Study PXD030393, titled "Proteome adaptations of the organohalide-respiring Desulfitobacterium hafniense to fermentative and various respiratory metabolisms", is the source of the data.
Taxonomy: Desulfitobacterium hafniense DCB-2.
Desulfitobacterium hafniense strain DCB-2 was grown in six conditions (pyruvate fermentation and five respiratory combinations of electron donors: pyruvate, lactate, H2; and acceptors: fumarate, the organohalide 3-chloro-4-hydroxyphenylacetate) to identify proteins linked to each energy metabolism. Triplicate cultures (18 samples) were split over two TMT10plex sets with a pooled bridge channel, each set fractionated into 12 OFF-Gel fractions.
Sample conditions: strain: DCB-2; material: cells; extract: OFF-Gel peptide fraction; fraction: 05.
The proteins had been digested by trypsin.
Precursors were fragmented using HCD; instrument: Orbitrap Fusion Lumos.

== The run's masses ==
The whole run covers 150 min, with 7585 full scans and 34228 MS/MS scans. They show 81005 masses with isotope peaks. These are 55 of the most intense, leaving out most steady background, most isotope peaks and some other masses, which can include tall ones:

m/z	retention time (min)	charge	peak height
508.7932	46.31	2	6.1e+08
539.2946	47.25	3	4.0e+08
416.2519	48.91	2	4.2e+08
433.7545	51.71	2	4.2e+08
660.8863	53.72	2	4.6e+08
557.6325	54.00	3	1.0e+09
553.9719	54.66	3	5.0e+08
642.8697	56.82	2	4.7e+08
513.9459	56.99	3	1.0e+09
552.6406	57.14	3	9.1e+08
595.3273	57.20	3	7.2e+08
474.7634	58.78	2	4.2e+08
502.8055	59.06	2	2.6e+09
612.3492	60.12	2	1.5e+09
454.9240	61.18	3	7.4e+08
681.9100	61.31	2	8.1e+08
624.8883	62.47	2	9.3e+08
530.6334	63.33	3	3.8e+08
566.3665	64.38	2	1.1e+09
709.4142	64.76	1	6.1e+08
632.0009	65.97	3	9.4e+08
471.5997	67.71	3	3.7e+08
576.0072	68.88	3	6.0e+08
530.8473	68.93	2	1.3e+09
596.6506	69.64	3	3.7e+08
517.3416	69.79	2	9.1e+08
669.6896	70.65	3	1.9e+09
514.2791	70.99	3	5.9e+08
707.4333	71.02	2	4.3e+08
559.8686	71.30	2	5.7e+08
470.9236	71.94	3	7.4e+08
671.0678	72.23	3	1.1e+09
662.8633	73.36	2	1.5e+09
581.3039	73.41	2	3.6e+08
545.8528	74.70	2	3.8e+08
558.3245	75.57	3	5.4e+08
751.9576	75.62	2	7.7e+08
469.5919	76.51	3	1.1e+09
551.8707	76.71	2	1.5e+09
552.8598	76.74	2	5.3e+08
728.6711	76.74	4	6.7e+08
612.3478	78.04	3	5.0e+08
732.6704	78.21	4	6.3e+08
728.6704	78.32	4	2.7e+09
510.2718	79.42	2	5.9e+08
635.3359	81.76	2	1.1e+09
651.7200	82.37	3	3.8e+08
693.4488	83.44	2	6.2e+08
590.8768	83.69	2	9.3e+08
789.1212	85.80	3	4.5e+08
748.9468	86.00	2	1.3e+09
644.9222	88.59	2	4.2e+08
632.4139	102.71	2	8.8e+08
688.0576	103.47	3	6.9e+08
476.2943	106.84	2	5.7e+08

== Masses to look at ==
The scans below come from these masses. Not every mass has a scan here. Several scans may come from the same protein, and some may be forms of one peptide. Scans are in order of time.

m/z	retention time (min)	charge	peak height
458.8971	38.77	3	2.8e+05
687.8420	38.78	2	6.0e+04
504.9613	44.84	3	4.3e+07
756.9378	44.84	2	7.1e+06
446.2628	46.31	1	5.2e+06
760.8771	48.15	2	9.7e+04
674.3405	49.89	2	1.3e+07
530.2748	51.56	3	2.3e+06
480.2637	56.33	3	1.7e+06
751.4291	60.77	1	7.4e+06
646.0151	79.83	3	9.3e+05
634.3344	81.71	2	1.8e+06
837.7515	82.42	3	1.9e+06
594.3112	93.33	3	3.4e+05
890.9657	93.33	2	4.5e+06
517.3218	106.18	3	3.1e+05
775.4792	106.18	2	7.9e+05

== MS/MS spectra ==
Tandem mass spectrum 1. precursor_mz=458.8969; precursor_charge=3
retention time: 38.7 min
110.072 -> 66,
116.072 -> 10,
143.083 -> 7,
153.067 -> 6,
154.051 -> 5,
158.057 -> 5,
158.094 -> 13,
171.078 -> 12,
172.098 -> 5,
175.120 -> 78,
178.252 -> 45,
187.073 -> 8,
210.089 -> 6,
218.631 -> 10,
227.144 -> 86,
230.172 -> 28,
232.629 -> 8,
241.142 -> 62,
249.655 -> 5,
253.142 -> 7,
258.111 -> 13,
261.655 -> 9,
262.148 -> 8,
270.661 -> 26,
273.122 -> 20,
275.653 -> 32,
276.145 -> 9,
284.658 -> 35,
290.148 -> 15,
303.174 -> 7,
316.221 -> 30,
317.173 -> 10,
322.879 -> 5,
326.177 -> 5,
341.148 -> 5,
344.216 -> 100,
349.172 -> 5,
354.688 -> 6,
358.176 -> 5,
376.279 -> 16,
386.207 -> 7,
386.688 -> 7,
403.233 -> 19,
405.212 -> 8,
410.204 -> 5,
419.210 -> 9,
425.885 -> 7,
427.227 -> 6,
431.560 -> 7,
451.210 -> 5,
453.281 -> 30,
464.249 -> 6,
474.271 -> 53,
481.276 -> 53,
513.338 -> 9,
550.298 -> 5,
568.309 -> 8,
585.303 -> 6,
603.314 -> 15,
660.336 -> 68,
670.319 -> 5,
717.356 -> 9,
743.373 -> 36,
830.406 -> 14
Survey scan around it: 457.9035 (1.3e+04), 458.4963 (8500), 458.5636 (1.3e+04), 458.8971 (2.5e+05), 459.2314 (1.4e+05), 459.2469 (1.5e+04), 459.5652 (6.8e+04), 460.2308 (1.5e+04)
What each peak is: 110.072 is immonium H; 158.094 is y1-NH3+; 175.120 is y1+; 187.073 is int GE; 230.172 is tag ion; 232.629 is b2-NH3++; 241.142 is b2++; 258.111 is int GEA; 273.122 is y2-NH3+; 275.653 is b3-H2O++; 276.145 is b3-NH3++; 284.658 is b3++; 290.148 is y2+; 316.221 is a1+; 344.216 is b1+; 349.172 is b4-H2O++; 358.176 is b4++; 386.207 is y3-NH3+; 386.688 is b5++; 403.233 is y3+; 451.210 is b6++; 453.281 is a2+; 464.249 is b2-NH3+; 474.271 is y4+; 481.276 is b2+; 550.298 is b3-H2O+; 568.309 is b3+; 585.303 is y5-H2O+; 603.314 is y5+; 660.336 is y6+; 743.373 is y7-CH4SO+; 830.406 is y8-CH4SO+
Proposed peptide: (tmt)-NHSM(ox)GEALDR
Probability correct: 99%
Protein: Outer membrane efflux protein (Dhaf_4480, B8FWI3)

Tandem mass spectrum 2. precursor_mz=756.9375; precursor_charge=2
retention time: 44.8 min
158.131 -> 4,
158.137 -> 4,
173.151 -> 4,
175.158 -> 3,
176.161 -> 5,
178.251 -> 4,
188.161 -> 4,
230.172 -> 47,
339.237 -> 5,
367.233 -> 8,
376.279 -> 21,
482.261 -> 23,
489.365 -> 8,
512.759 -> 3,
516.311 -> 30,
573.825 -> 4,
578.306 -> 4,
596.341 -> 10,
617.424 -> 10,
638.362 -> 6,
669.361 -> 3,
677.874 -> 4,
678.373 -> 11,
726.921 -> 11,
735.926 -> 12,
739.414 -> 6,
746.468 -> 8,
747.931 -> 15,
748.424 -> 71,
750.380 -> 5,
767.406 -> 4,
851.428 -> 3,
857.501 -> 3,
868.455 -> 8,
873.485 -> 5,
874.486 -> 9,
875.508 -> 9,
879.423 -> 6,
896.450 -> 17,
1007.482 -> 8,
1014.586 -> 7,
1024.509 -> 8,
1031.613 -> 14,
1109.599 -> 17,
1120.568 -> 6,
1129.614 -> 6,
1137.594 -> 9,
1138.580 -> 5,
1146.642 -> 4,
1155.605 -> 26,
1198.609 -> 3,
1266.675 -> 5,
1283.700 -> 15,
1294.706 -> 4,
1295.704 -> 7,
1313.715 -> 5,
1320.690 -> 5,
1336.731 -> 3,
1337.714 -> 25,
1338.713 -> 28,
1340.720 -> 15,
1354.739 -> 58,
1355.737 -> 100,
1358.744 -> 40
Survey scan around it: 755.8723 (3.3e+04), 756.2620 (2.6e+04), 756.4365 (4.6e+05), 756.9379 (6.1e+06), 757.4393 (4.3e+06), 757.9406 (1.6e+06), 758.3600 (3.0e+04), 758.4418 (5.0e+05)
What each peak is: 230.172 is tag ion; 339.237 is a1+; 367.233 is b1+; 376.279 is y1+; 482.261 is b2+; 489.365 is y2+; 512.759 is b6++; 516.311 is y6++; 573.825 is y7++; 617.424 is y3+; 638.362 is b3+; 739.414 is a4+; 746.468 is y4+; 747.931 is prec-H2O++; 748.424 is prec-NH3++; 750.380 is b4-NH3+; 767.406 is b4+; 857.501 is y5-H2O+; 868.455 is a5+; 875.508 is y5+; 879.423 is b5-NH3+; 896.450 is b5+; 1007.482 is b6-NH3+; 1014.586 is y6-NH3+; 1024.509 is b6+; 1031.613 is y6+; 1109.599 is a7+; 1120.568 is b7-NH3+; 1129.614 is y7-NH3+; 1137.594 is b7+; 1146.642 is y7+
Proposed peptide: (tmt)-HDREEQLK(tmt)
Probability correct: 99%
Protein: Outer membrane efflux protein (Dhaf_4479, B8FWI2)

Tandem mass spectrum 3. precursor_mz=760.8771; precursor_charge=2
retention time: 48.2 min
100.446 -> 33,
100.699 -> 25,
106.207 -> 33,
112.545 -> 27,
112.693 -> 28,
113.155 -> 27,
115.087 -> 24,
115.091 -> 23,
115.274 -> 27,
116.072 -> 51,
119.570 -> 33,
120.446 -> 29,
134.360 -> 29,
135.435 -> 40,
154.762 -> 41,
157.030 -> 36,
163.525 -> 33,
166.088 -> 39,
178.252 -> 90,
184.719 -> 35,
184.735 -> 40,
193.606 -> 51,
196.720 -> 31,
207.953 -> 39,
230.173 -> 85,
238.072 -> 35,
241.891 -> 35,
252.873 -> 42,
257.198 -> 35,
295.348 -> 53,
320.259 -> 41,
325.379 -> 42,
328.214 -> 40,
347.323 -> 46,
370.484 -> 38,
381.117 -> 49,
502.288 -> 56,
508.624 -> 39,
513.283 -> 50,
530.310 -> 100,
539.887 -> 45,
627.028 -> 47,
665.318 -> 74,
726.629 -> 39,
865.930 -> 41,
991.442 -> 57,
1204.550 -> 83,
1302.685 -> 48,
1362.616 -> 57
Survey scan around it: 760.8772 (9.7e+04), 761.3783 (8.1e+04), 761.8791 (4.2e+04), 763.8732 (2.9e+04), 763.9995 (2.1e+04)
What each peak is: 230.173 is tag ion; 502.288 is b3+; 513.283 is y4-NH3+; 530.310 is y4+; 665.318 is b4+; 991.442 is b7+; 1204.550 is y10+
Proposed peptide: (tmt)-SANM(diox)PNDNIQR
Probability correct: 40%
Other candidates: something unlisted (60%)
Protein: Probable transcriptional regulatory protein Dhaf_3629 (Dhaf_3629, B8FQV9), if the peptide is right

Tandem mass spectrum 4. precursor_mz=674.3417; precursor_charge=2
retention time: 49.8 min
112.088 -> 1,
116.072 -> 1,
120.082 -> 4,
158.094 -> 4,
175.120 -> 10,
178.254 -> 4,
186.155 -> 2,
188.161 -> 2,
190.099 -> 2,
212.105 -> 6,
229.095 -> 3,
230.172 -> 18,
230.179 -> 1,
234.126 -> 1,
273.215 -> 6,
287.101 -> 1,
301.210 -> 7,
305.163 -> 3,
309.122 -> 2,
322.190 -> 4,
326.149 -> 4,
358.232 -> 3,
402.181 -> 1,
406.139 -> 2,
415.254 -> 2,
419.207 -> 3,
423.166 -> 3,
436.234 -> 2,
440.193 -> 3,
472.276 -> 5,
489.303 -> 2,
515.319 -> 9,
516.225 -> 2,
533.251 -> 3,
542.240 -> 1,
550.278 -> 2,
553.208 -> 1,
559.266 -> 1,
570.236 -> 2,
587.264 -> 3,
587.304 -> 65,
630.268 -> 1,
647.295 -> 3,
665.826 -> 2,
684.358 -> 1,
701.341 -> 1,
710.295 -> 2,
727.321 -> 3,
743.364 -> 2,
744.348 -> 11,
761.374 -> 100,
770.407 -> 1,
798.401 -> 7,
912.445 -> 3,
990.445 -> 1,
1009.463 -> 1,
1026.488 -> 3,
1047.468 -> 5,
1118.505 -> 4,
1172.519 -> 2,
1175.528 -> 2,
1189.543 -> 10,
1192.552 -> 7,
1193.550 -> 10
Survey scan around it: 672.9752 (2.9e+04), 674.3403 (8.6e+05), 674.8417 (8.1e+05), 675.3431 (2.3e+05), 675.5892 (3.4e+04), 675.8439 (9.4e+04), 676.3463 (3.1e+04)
What each peak is: 112.088 is immonium R-NH3; 120.082 is immonium F; 158.094 is y1-NH3+; 175.120 is y1+; 212.105 is int PN; 229.095 is int NN; 230.172 is tag ion; 273.215 is a1+; 287.101 is int GGGD; 301.210 is b1+; 305.163 is y2-NH3+; 322.190 is y2+; 326.149 is int PNN; 358.232 is b2+; 415.254 is b3+; 419.207 is y3-NH3+; 436.234 is y3+; 440.193 is int PNNN; 472.276 is b4+; 533.251 is y4-NH3+; 550.278 is y4+; 587.264 is int PNNNF; 587.304 is b5+; 647.295 is y5-NH3+; 665.826 is prec-NH3++; 684.358 is b6+; 744.348 is y6-NH3+; 761.374 is y6+; 770.407 is a7+; 798.401 is b7+; 912.445 is b8+; 990.445 is y9+; 1009.463 is b9-NH3+; 1026.488 is b9+; 1047.468 is y10+
Proposed peptide: (tmt)-AGGGDPNNNFR
Probability correct: 99%
Protein: Probable transcriptional regulatory protein Dhaf_3629 (Dhaf_3629, B8FQV9)

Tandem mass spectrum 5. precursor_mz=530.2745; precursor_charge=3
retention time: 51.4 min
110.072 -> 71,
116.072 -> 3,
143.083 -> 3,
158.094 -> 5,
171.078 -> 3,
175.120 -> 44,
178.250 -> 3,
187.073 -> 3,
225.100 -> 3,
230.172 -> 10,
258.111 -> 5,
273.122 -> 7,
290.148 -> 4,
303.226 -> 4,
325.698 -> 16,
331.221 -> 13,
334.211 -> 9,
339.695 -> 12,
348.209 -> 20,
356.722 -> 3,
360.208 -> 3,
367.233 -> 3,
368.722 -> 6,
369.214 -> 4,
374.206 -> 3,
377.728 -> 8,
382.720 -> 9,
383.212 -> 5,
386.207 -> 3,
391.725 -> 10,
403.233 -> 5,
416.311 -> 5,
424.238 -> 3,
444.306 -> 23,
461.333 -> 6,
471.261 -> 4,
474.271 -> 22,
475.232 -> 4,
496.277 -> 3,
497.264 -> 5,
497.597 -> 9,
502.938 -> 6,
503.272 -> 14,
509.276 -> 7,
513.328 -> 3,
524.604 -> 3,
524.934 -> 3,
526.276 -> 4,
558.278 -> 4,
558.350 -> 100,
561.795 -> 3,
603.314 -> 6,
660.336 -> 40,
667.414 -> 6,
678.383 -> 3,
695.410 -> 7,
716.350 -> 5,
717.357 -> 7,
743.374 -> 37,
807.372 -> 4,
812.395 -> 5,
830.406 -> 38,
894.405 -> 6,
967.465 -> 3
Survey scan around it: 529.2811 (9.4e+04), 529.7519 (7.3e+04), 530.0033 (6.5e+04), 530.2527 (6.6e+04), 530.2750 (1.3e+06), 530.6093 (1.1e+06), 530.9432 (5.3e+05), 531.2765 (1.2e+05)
Compared with scan 1, the neutral mass is about 214.13 Da heavier. Recurring here: scan 1's y1+, y2+, y3+, y4+, y5+ and y6+. Moved by the same mass, divided by the ion's charge: scan 1's b1+ to 558.350 (b3+ here), b2+ to 695.410 (b4+ here), b2++ to 348.209 (b4++ here), b3++ to 391.725 (b5++ here), b6++ to 558.278 (b8++ here).
What each peak is: 110.072 is immonium H; 158.094 is y1-NH3+; 175.120 is y1+; 187.073 is int GE; 225.100 is int HS; 230.172 is tag ion; 258.111 is int GEA; 273.122 is y2-NH3+; 290.148 is y2+; 303.226 is a1+; 331.221 is b1+; 339.695 is b4-NH3++; 348.209 is b4++; 382.720 is b5-H2O++; 383.212 is b5-NH3++; 386.207 is y3-NH3+; 391.725 is b5++; 403.233 is y3+; 416.311 is a2+; 444.306 is b2+; 474.271 is y4+; 524.604 is prec-NH3+++; 524.934 is prec-NH3+++ M+1; 558.278 is b8++; 558.350 is b3+; 603.314 is y5+; 660.336 is y6+; 667.414 is a4+; 678.383 is b4-NH3+; 695.410 is b4+; 743.374 is y7-CH4SO+; 807.372 is y7+; 830.406 is y8-CH4SO+; 894.405 is y8+; 967.465 is y9-CH4SO+
Proposed peptide: (tmt)-TLNHSM(ox)GEALDR
Probability correct: 99%
Protein: Outer membrane efflux protein (Dhaf_4480, B8FWI3)

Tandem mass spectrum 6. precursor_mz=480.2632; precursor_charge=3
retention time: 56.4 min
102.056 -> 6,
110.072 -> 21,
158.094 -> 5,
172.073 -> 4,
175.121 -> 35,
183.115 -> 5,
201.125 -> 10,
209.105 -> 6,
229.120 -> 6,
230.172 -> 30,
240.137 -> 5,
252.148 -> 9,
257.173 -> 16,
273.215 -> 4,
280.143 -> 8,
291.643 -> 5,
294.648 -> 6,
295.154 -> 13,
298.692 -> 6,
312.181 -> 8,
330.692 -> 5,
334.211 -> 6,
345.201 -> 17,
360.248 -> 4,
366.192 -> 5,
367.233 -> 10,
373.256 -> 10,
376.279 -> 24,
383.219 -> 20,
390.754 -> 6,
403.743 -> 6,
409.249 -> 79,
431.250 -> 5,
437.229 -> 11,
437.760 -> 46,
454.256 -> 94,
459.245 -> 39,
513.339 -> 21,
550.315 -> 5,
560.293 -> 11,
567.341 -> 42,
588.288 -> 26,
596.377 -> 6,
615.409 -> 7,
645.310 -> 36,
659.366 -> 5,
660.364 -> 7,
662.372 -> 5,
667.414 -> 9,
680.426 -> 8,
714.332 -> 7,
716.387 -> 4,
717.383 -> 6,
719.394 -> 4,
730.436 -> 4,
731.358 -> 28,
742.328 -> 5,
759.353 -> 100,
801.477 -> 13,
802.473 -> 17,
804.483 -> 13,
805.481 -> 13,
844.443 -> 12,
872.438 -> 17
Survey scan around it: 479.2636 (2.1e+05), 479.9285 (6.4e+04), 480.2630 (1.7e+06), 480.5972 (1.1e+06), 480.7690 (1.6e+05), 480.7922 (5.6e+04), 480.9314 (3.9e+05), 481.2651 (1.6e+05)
What each peak is: 102.056 is immonium E; 110.072 is immonium H; 158.094 is y1-NH3+; 172.073 is int GN; 175.121 is y1+; 209.105 is int AH; 230.172 is tag ion; 280.143 is int AAH; 295.154 is y2-NH3+; 312.181 is y2+; 345.201 is b1+; 366.192 is y3-NH3+; 383.219 is y3+; 431.250 is a2+; 437.229 is y4-NH3+; 454.256 is y4+; 459.245 is b2+; 550.315 is y5-NH3+; 560.293 is a3+; 567.341 is y5+; 588.288 is b3+; 645.310 is b4+; 680.426 is y6+; 731.358 is a5+; 742.328 is b5-NH3+; 759.353 is b5+; 844.443 is a6+; 872.438 is b6+
Proposed peptide: (tmt)-DNEGNLIAAHR
Probability correct: 99%
Protein: Collagen triple helix repeat protein (Dhaf_0586, B8FV06)

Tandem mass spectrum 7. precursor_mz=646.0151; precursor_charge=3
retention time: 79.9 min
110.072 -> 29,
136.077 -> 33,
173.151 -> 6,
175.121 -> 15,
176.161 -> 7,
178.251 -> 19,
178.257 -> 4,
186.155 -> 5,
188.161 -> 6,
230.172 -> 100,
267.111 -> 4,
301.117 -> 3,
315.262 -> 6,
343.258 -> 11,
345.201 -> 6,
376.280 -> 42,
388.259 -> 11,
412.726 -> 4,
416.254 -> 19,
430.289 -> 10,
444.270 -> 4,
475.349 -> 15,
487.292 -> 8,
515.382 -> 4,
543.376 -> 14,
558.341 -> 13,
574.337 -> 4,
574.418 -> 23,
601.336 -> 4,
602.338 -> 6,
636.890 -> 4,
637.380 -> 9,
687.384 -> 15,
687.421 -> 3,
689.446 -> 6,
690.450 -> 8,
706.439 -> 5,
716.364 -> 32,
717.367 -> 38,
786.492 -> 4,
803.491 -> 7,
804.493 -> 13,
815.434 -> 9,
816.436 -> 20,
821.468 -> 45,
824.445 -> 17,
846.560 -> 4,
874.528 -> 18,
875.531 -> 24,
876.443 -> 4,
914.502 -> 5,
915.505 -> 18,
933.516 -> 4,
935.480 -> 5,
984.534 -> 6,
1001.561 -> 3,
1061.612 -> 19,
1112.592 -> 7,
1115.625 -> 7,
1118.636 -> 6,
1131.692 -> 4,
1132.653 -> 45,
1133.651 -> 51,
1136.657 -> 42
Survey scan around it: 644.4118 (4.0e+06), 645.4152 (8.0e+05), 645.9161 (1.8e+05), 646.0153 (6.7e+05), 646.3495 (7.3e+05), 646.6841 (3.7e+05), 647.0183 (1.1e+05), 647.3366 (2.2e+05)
What each peak is: 110.072 is immonium H; 136.077 is immonium Y; 175.121 is y1+; 230.172 is tag ion; 315.262 is a1+; 343.258 is b1+; 412.726 is y7++; 430.289 is b2+; 515.382 is a3+; 543.376 is b3+; 558.341 is y5+; 687.384 is y6+; 706.439 is b4+; 821.468 is b5+; 824.445 is y7+; 935.480 is y8-NH3+; 984.534 is b6+; 1112.592 is b7+
Proposed peptide: (tmt)-ISIYDYQHQ(deam)QALAR
Probability correct: 98%
Protein: Outer membrane efflux protein (Dhaf_4479, B8FWI2)

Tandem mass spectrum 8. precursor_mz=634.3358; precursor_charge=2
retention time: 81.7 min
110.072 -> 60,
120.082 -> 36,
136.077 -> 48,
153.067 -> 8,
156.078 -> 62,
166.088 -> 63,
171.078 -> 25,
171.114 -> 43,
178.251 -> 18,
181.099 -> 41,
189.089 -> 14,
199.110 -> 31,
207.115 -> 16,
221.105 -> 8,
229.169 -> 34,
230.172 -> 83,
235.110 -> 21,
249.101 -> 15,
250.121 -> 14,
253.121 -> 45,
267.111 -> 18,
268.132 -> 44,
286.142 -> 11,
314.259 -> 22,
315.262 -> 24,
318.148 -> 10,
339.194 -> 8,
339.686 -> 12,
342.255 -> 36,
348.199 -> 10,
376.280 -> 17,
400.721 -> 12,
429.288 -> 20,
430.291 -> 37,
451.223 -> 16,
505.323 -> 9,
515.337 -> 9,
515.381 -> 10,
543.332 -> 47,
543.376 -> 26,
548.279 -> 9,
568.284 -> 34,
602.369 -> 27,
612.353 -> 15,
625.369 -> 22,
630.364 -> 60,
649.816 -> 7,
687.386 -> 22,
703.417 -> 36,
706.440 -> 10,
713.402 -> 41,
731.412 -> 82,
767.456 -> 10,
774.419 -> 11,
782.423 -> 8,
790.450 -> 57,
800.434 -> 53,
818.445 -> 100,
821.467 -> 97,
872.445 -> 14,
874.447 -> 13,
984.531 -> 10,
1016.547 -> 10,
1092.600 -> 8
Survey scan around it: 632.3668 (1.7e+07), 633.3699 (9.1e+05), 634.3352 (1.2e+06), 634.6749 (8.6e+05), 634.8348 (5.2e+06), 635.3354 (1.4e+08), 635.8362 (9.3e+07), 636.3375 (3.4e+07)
Compared with scan 7, the neutral mass is about 668.37 Da lighter. Shared peaks include scan 7's b2+, b3+, b4+, b5+ and b6+. Shifted by that mass: that scan's y7+ to 156.078 (y1+ here).
What each peak is: 110.072 is immonium H; 136.077 is immonium Y; 156.078 is y1+; 230.172 is tag ion; 267.111 is y2-NH3+; 315.262 is a1+; 430.291 is b2+; 515.381 is a3+; 543.376 is b3+; 706.440 is b4+; 821.467 is b5+; 984.531 is b6+
Proposed peptide: (tmt)-ISIYDYQH
Probability correct: 98%
Protein: Outer membrane efflux protein (Dhaf_4479, B8FWI2)

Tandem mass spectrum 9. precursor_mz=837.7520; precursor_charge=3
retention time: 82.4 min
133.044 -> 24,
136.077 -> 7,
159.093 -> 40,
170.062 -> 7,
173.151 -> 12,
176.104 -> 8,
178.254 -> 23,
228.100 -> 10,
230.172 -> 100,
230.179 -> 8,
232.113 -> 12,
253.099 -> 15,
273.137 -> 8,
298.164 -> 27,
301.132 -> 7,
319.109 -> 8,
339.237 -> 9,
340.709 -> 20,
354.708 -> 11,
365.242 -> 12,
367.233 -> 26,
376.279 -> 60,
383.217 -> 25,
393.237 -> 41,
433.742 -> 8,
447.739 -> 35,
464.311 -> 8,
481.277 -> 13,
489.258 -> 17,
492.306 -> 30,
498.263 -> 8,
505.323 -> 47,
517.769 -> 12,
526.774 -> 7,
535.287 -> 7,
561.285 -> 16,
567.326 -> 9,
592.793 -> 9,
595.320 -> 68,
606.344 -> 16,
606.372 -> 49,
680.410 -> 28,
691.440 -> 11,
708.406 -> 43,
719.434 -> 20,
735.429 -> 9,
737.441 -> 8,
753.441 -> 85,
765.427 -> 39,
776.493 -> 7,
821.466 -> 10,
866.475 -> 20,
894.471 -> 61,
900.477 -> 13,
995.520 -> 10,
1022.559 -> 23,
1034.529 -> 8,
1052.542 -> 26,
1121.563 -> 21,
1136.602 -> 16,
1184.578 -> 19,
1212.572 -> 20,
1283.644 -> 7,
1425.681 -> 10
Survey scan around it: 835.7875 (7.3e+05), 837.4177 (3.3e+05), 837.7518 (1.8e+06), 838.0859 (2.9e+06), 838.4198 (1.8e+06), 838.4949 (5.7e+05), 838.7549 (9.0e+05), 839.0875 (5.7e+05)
What each peak is: 133.044 is immonium C(cam); 159.093 is immonium W; 230.172 is tag ion; 273.137 is int NW-CO; 298.164 is b4++; 301.132 is int NW; 319.109 is int TGC(cam); 339.237 is a1+; 354.708 is b5++; 367.233 is b1+; 376.279 is y1+; 383.217 is b6++; 447.739 is b7++; 481.277 is b3+; 489.258 is b8-H2O++; 498.263 is b8++; 505.323 is y2+; 517.769 is b9-H2O++; 526.774 is b9++; 567.326 is a4+; 595.320 is b4+; 606.372 is y3+; 680.410 is a5+; 708.406 is b5+; 735.429 is y4-H2O+; 753.441 is y4+; 765.427 is b6+; 866.475 is a7+; 894.471 is b7+; 900.477 is y5+; 995.520 is b8+; 1022.559 is y6-CH4SO+; 1034.529 is b9-H2O+; 1052.542 is b9+; 1136.602 is y7-CH4SO+; 1184.578 is a10+; 1212.572 is b10+; 1425.681 is b12+
Proposed peptide: (tmt)-HGGNLGETGC(cam)VNWM(ox)FTEK(tmt)
Probability correct: 99%
Protein: Probable transcriptional regulatory protein Dhaf_3629 (Dhaf_3629, B8FQV9)

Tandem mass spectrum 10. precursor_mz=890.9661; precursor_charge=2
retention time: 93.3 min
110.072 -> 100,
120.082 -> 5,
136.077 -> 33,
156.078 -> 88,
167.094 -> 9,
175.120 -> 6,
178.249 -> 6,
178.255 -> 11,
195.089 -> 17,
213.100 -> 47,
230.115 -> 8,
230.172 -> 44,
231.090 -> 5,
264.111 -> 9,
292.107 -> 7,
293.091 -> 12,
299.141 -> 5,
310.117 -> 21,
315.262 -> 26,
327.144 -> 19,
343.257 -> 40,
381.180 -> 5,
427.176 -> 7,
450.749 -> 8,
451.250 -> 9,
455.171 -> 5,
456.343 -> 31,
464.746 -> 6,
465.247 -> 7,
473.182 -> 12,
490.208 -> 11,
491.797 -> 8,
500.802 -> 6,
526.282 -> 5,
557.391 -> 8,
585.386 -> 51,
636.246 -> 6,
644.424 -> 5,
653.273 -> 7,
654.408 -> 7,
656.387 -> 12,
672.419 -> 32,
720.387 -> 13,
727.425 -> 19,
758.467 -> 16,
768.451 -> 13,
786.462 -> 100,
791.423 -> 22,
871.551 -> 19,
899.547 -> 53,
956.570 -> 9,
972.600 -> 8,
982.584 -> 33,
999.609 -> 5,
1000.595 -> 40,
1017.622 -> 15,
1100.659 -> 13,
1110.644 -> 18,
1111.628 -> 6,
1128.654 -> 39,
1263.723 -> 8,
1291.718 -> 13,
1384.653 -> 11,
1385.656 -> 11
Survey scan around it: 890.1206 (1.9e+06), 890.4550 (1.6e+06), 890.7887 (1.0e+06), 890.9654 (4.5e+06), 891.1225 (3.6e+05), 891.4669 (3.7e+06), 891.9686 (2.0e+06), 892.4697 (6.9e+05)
What each peak is: 110.072 is immonium H; 136.077 is immonium Y; 156.078 is y1+; 195.089 is y2-H2O+; 213.100 is y2+; 230.115 is int TQ; 230.172 is tag ion; 310.117 is y3-NH3+; 315.262 is a1+; 327.144 is y3+; 343.257 is b1+; 456.343 is b2+; 473.182 is y4-NH3+; 490.208 is y4+; 557.391 is a3+; 585.386 is b3+; 636.246 is y5-NH3+; 644.424 is a4+; 653.273 is y5+; 654.408 is b4-H2O+; 672.419 is b4+; 758.467 is a5+; 768.451 is b5-H2O+; 786.462 is b5+; 871.551 is a6+; 899.547 is b6+; 972.600 is a7+; 982.584 is b7-H2O+; 1000.595 is b7+; 1100.659 is a8+; 1110.644 is b8-H2O+; 1111.628 is b8-NH3+; 1128.654 is b8+; 1263.723 is a9+; 1291.718 is b9+
Proposed peptide: (tmt)-ILESNLTQYYNGH
Probability correct: 99%
Protein: Outer membrane efflux protein (Dhaf_4480, B8FWI3)

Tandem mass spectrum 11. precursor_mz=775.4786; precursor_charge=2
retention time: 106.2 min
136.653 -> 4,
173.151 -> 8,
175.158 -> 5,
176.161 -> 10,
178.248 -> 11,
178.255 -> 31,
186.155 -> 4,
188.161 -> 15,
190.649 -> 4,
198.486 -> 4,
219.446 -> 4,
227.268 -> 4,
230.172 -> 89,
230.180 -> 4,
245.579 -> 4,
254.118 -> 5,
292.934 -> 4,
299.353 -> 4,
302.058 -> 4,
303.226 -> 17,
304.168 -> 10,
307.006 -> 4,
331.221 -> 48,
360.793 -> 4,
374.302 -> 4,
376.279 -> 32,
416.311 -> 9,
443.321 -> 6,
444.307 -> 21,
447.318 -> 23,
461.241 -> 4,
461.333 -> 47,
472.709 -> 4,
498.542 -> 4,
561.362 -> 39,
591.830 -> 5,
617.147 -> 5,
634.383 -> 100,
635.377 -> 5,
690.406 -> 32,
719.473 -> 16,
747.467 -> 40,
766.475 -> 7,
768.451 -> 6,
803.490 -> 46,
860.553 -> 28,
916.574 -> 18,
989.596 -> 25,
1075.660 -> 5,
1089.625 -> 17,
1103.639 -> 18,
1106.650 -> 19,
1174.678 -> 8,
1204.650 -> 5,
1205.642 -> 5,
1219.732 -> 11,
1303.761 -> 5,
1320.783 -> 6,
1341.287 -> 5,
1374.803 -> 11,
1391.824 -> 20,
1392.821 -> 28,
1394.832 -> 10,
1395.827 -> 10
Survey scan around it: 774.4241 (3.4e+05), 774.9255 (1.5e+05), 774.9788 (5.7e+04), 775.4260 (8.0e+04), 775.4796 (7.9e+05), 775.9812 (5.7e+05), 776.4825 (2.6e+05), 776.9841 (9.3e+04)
What each peak is: 230.172 is tag ion; 303.226 is a1+; 304.168 is int LW(kyn); 331.221 is b1+; 376.279 is y1+; 416.311 is a2+; 444.307 is b2+; 447.318 is y2+; 561.362 is y3+; 634.383 is b3+; 690.406 is y4+; 719.473 is a4+; 747.467 is b4+; 766.475 is prec-H2O++; 803.490 is y5+; 860.553 is b5+; 916.574 is y6+; 989.596 is b6+; 1089.625 is y7-NH3+; 1103.639 is b7+; 1106.650 is y7+; 1174.678 is b8+; 1219.732 is y8+
Proposed peptide: (tmt)-TLW(kyn)ILENAK(tmt)
Probability correct: 90%
Protein: Outer membrane efflux protein (Dhaf_4479, B8FWI2)

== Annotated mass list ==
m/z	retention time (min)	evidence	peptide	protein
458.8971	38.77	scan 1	(tmt)-NHSM(ox)GEALDR	Outer membrane efflux protein (B8FWI3)
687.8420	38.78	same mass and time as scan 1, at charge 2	(tmt)-NHSM(ox)GEALDR	Outer membrane efflux protein (B8FWI3)
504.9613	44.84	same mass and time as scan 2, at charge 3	(tmt)-HDREEQLK(tmt)	Outer membrane efflux protein (B8FWI2)
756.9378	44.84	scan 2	(tmt)-HDREEQLK(tmt)	Outer membrane efflux protein (B8FWI2)
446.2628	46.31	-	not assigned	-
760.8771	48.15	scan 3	(tmt)-SANM(diox)PNDNIQR (only a guess)	Dhaf_3629, if the peptide is right
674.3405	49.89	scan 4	(tmt)-AGGGDPNNNFR	Dhaf_3629
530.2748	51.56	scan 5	(tmt)-TLNHSM(ox)GEALDR	Outer membrane efflux protein (B8FWI3)
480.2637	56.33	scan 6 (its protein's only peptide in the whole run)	(tmt)-DNEGNLIAAHR	Collagen triple helix repeat protein (B8FV06) (rests on one peptide)
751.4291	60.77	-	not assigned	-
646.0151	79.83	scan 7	(tmt)-ISIYDYQHQ(deam)QALAR	Outer membrane efflux protein (B8FWI2)
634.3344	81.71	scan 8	(tmt)-ISIYDYQH	Outer membrane efflux protein (B8FWI2)
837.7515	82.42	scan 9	(tmt)-HGGNLGETGC(cam)VNWM(ox)FTEK(tmt)	Dhaf_3629
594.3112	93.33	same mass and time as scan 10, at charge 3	(tmt)-ILESNLTQYYNGH	Outer membrane efflux protein (B8FWI3)
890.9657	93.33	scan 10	(tmt)-ILESNLTQYYNGH	Outer membrane efflux protein (B8FWI3)
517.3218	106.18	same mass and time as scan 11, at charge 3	(tmt)-TLW(kyn)ILENAK(tmt)	Outer membrane efflux protein (B8FWI2)
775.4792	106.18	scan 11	(tmt)-TLW(kyn)ILENAK(tmt)	Outer membrane efflux protein (B8FWI2)

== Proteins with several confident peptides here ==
- Scans 1, 5 and 10: 3 peptides of Outer membrane efflux protein (Dhaf_4480, B8FWI3). These scans cover residues 94-106 and 189-200 of its 372 residues.
- Scans 2, 7, 8 and 11: 4 peptides of Outer membrane efflux protein (Dhaf_4479, B8FWI2). These scans cover residues 90-103 and 126-142 of its 395 residues.
- Scans 4 and 9: 2 peptides of Probable transcriptional regulatory protein Dhaf_3629 (Dhaf_3629, B8FQV9). These scans cover residues 38-48 and 120-137 of its 252 residues. Scan 3 may belong here too.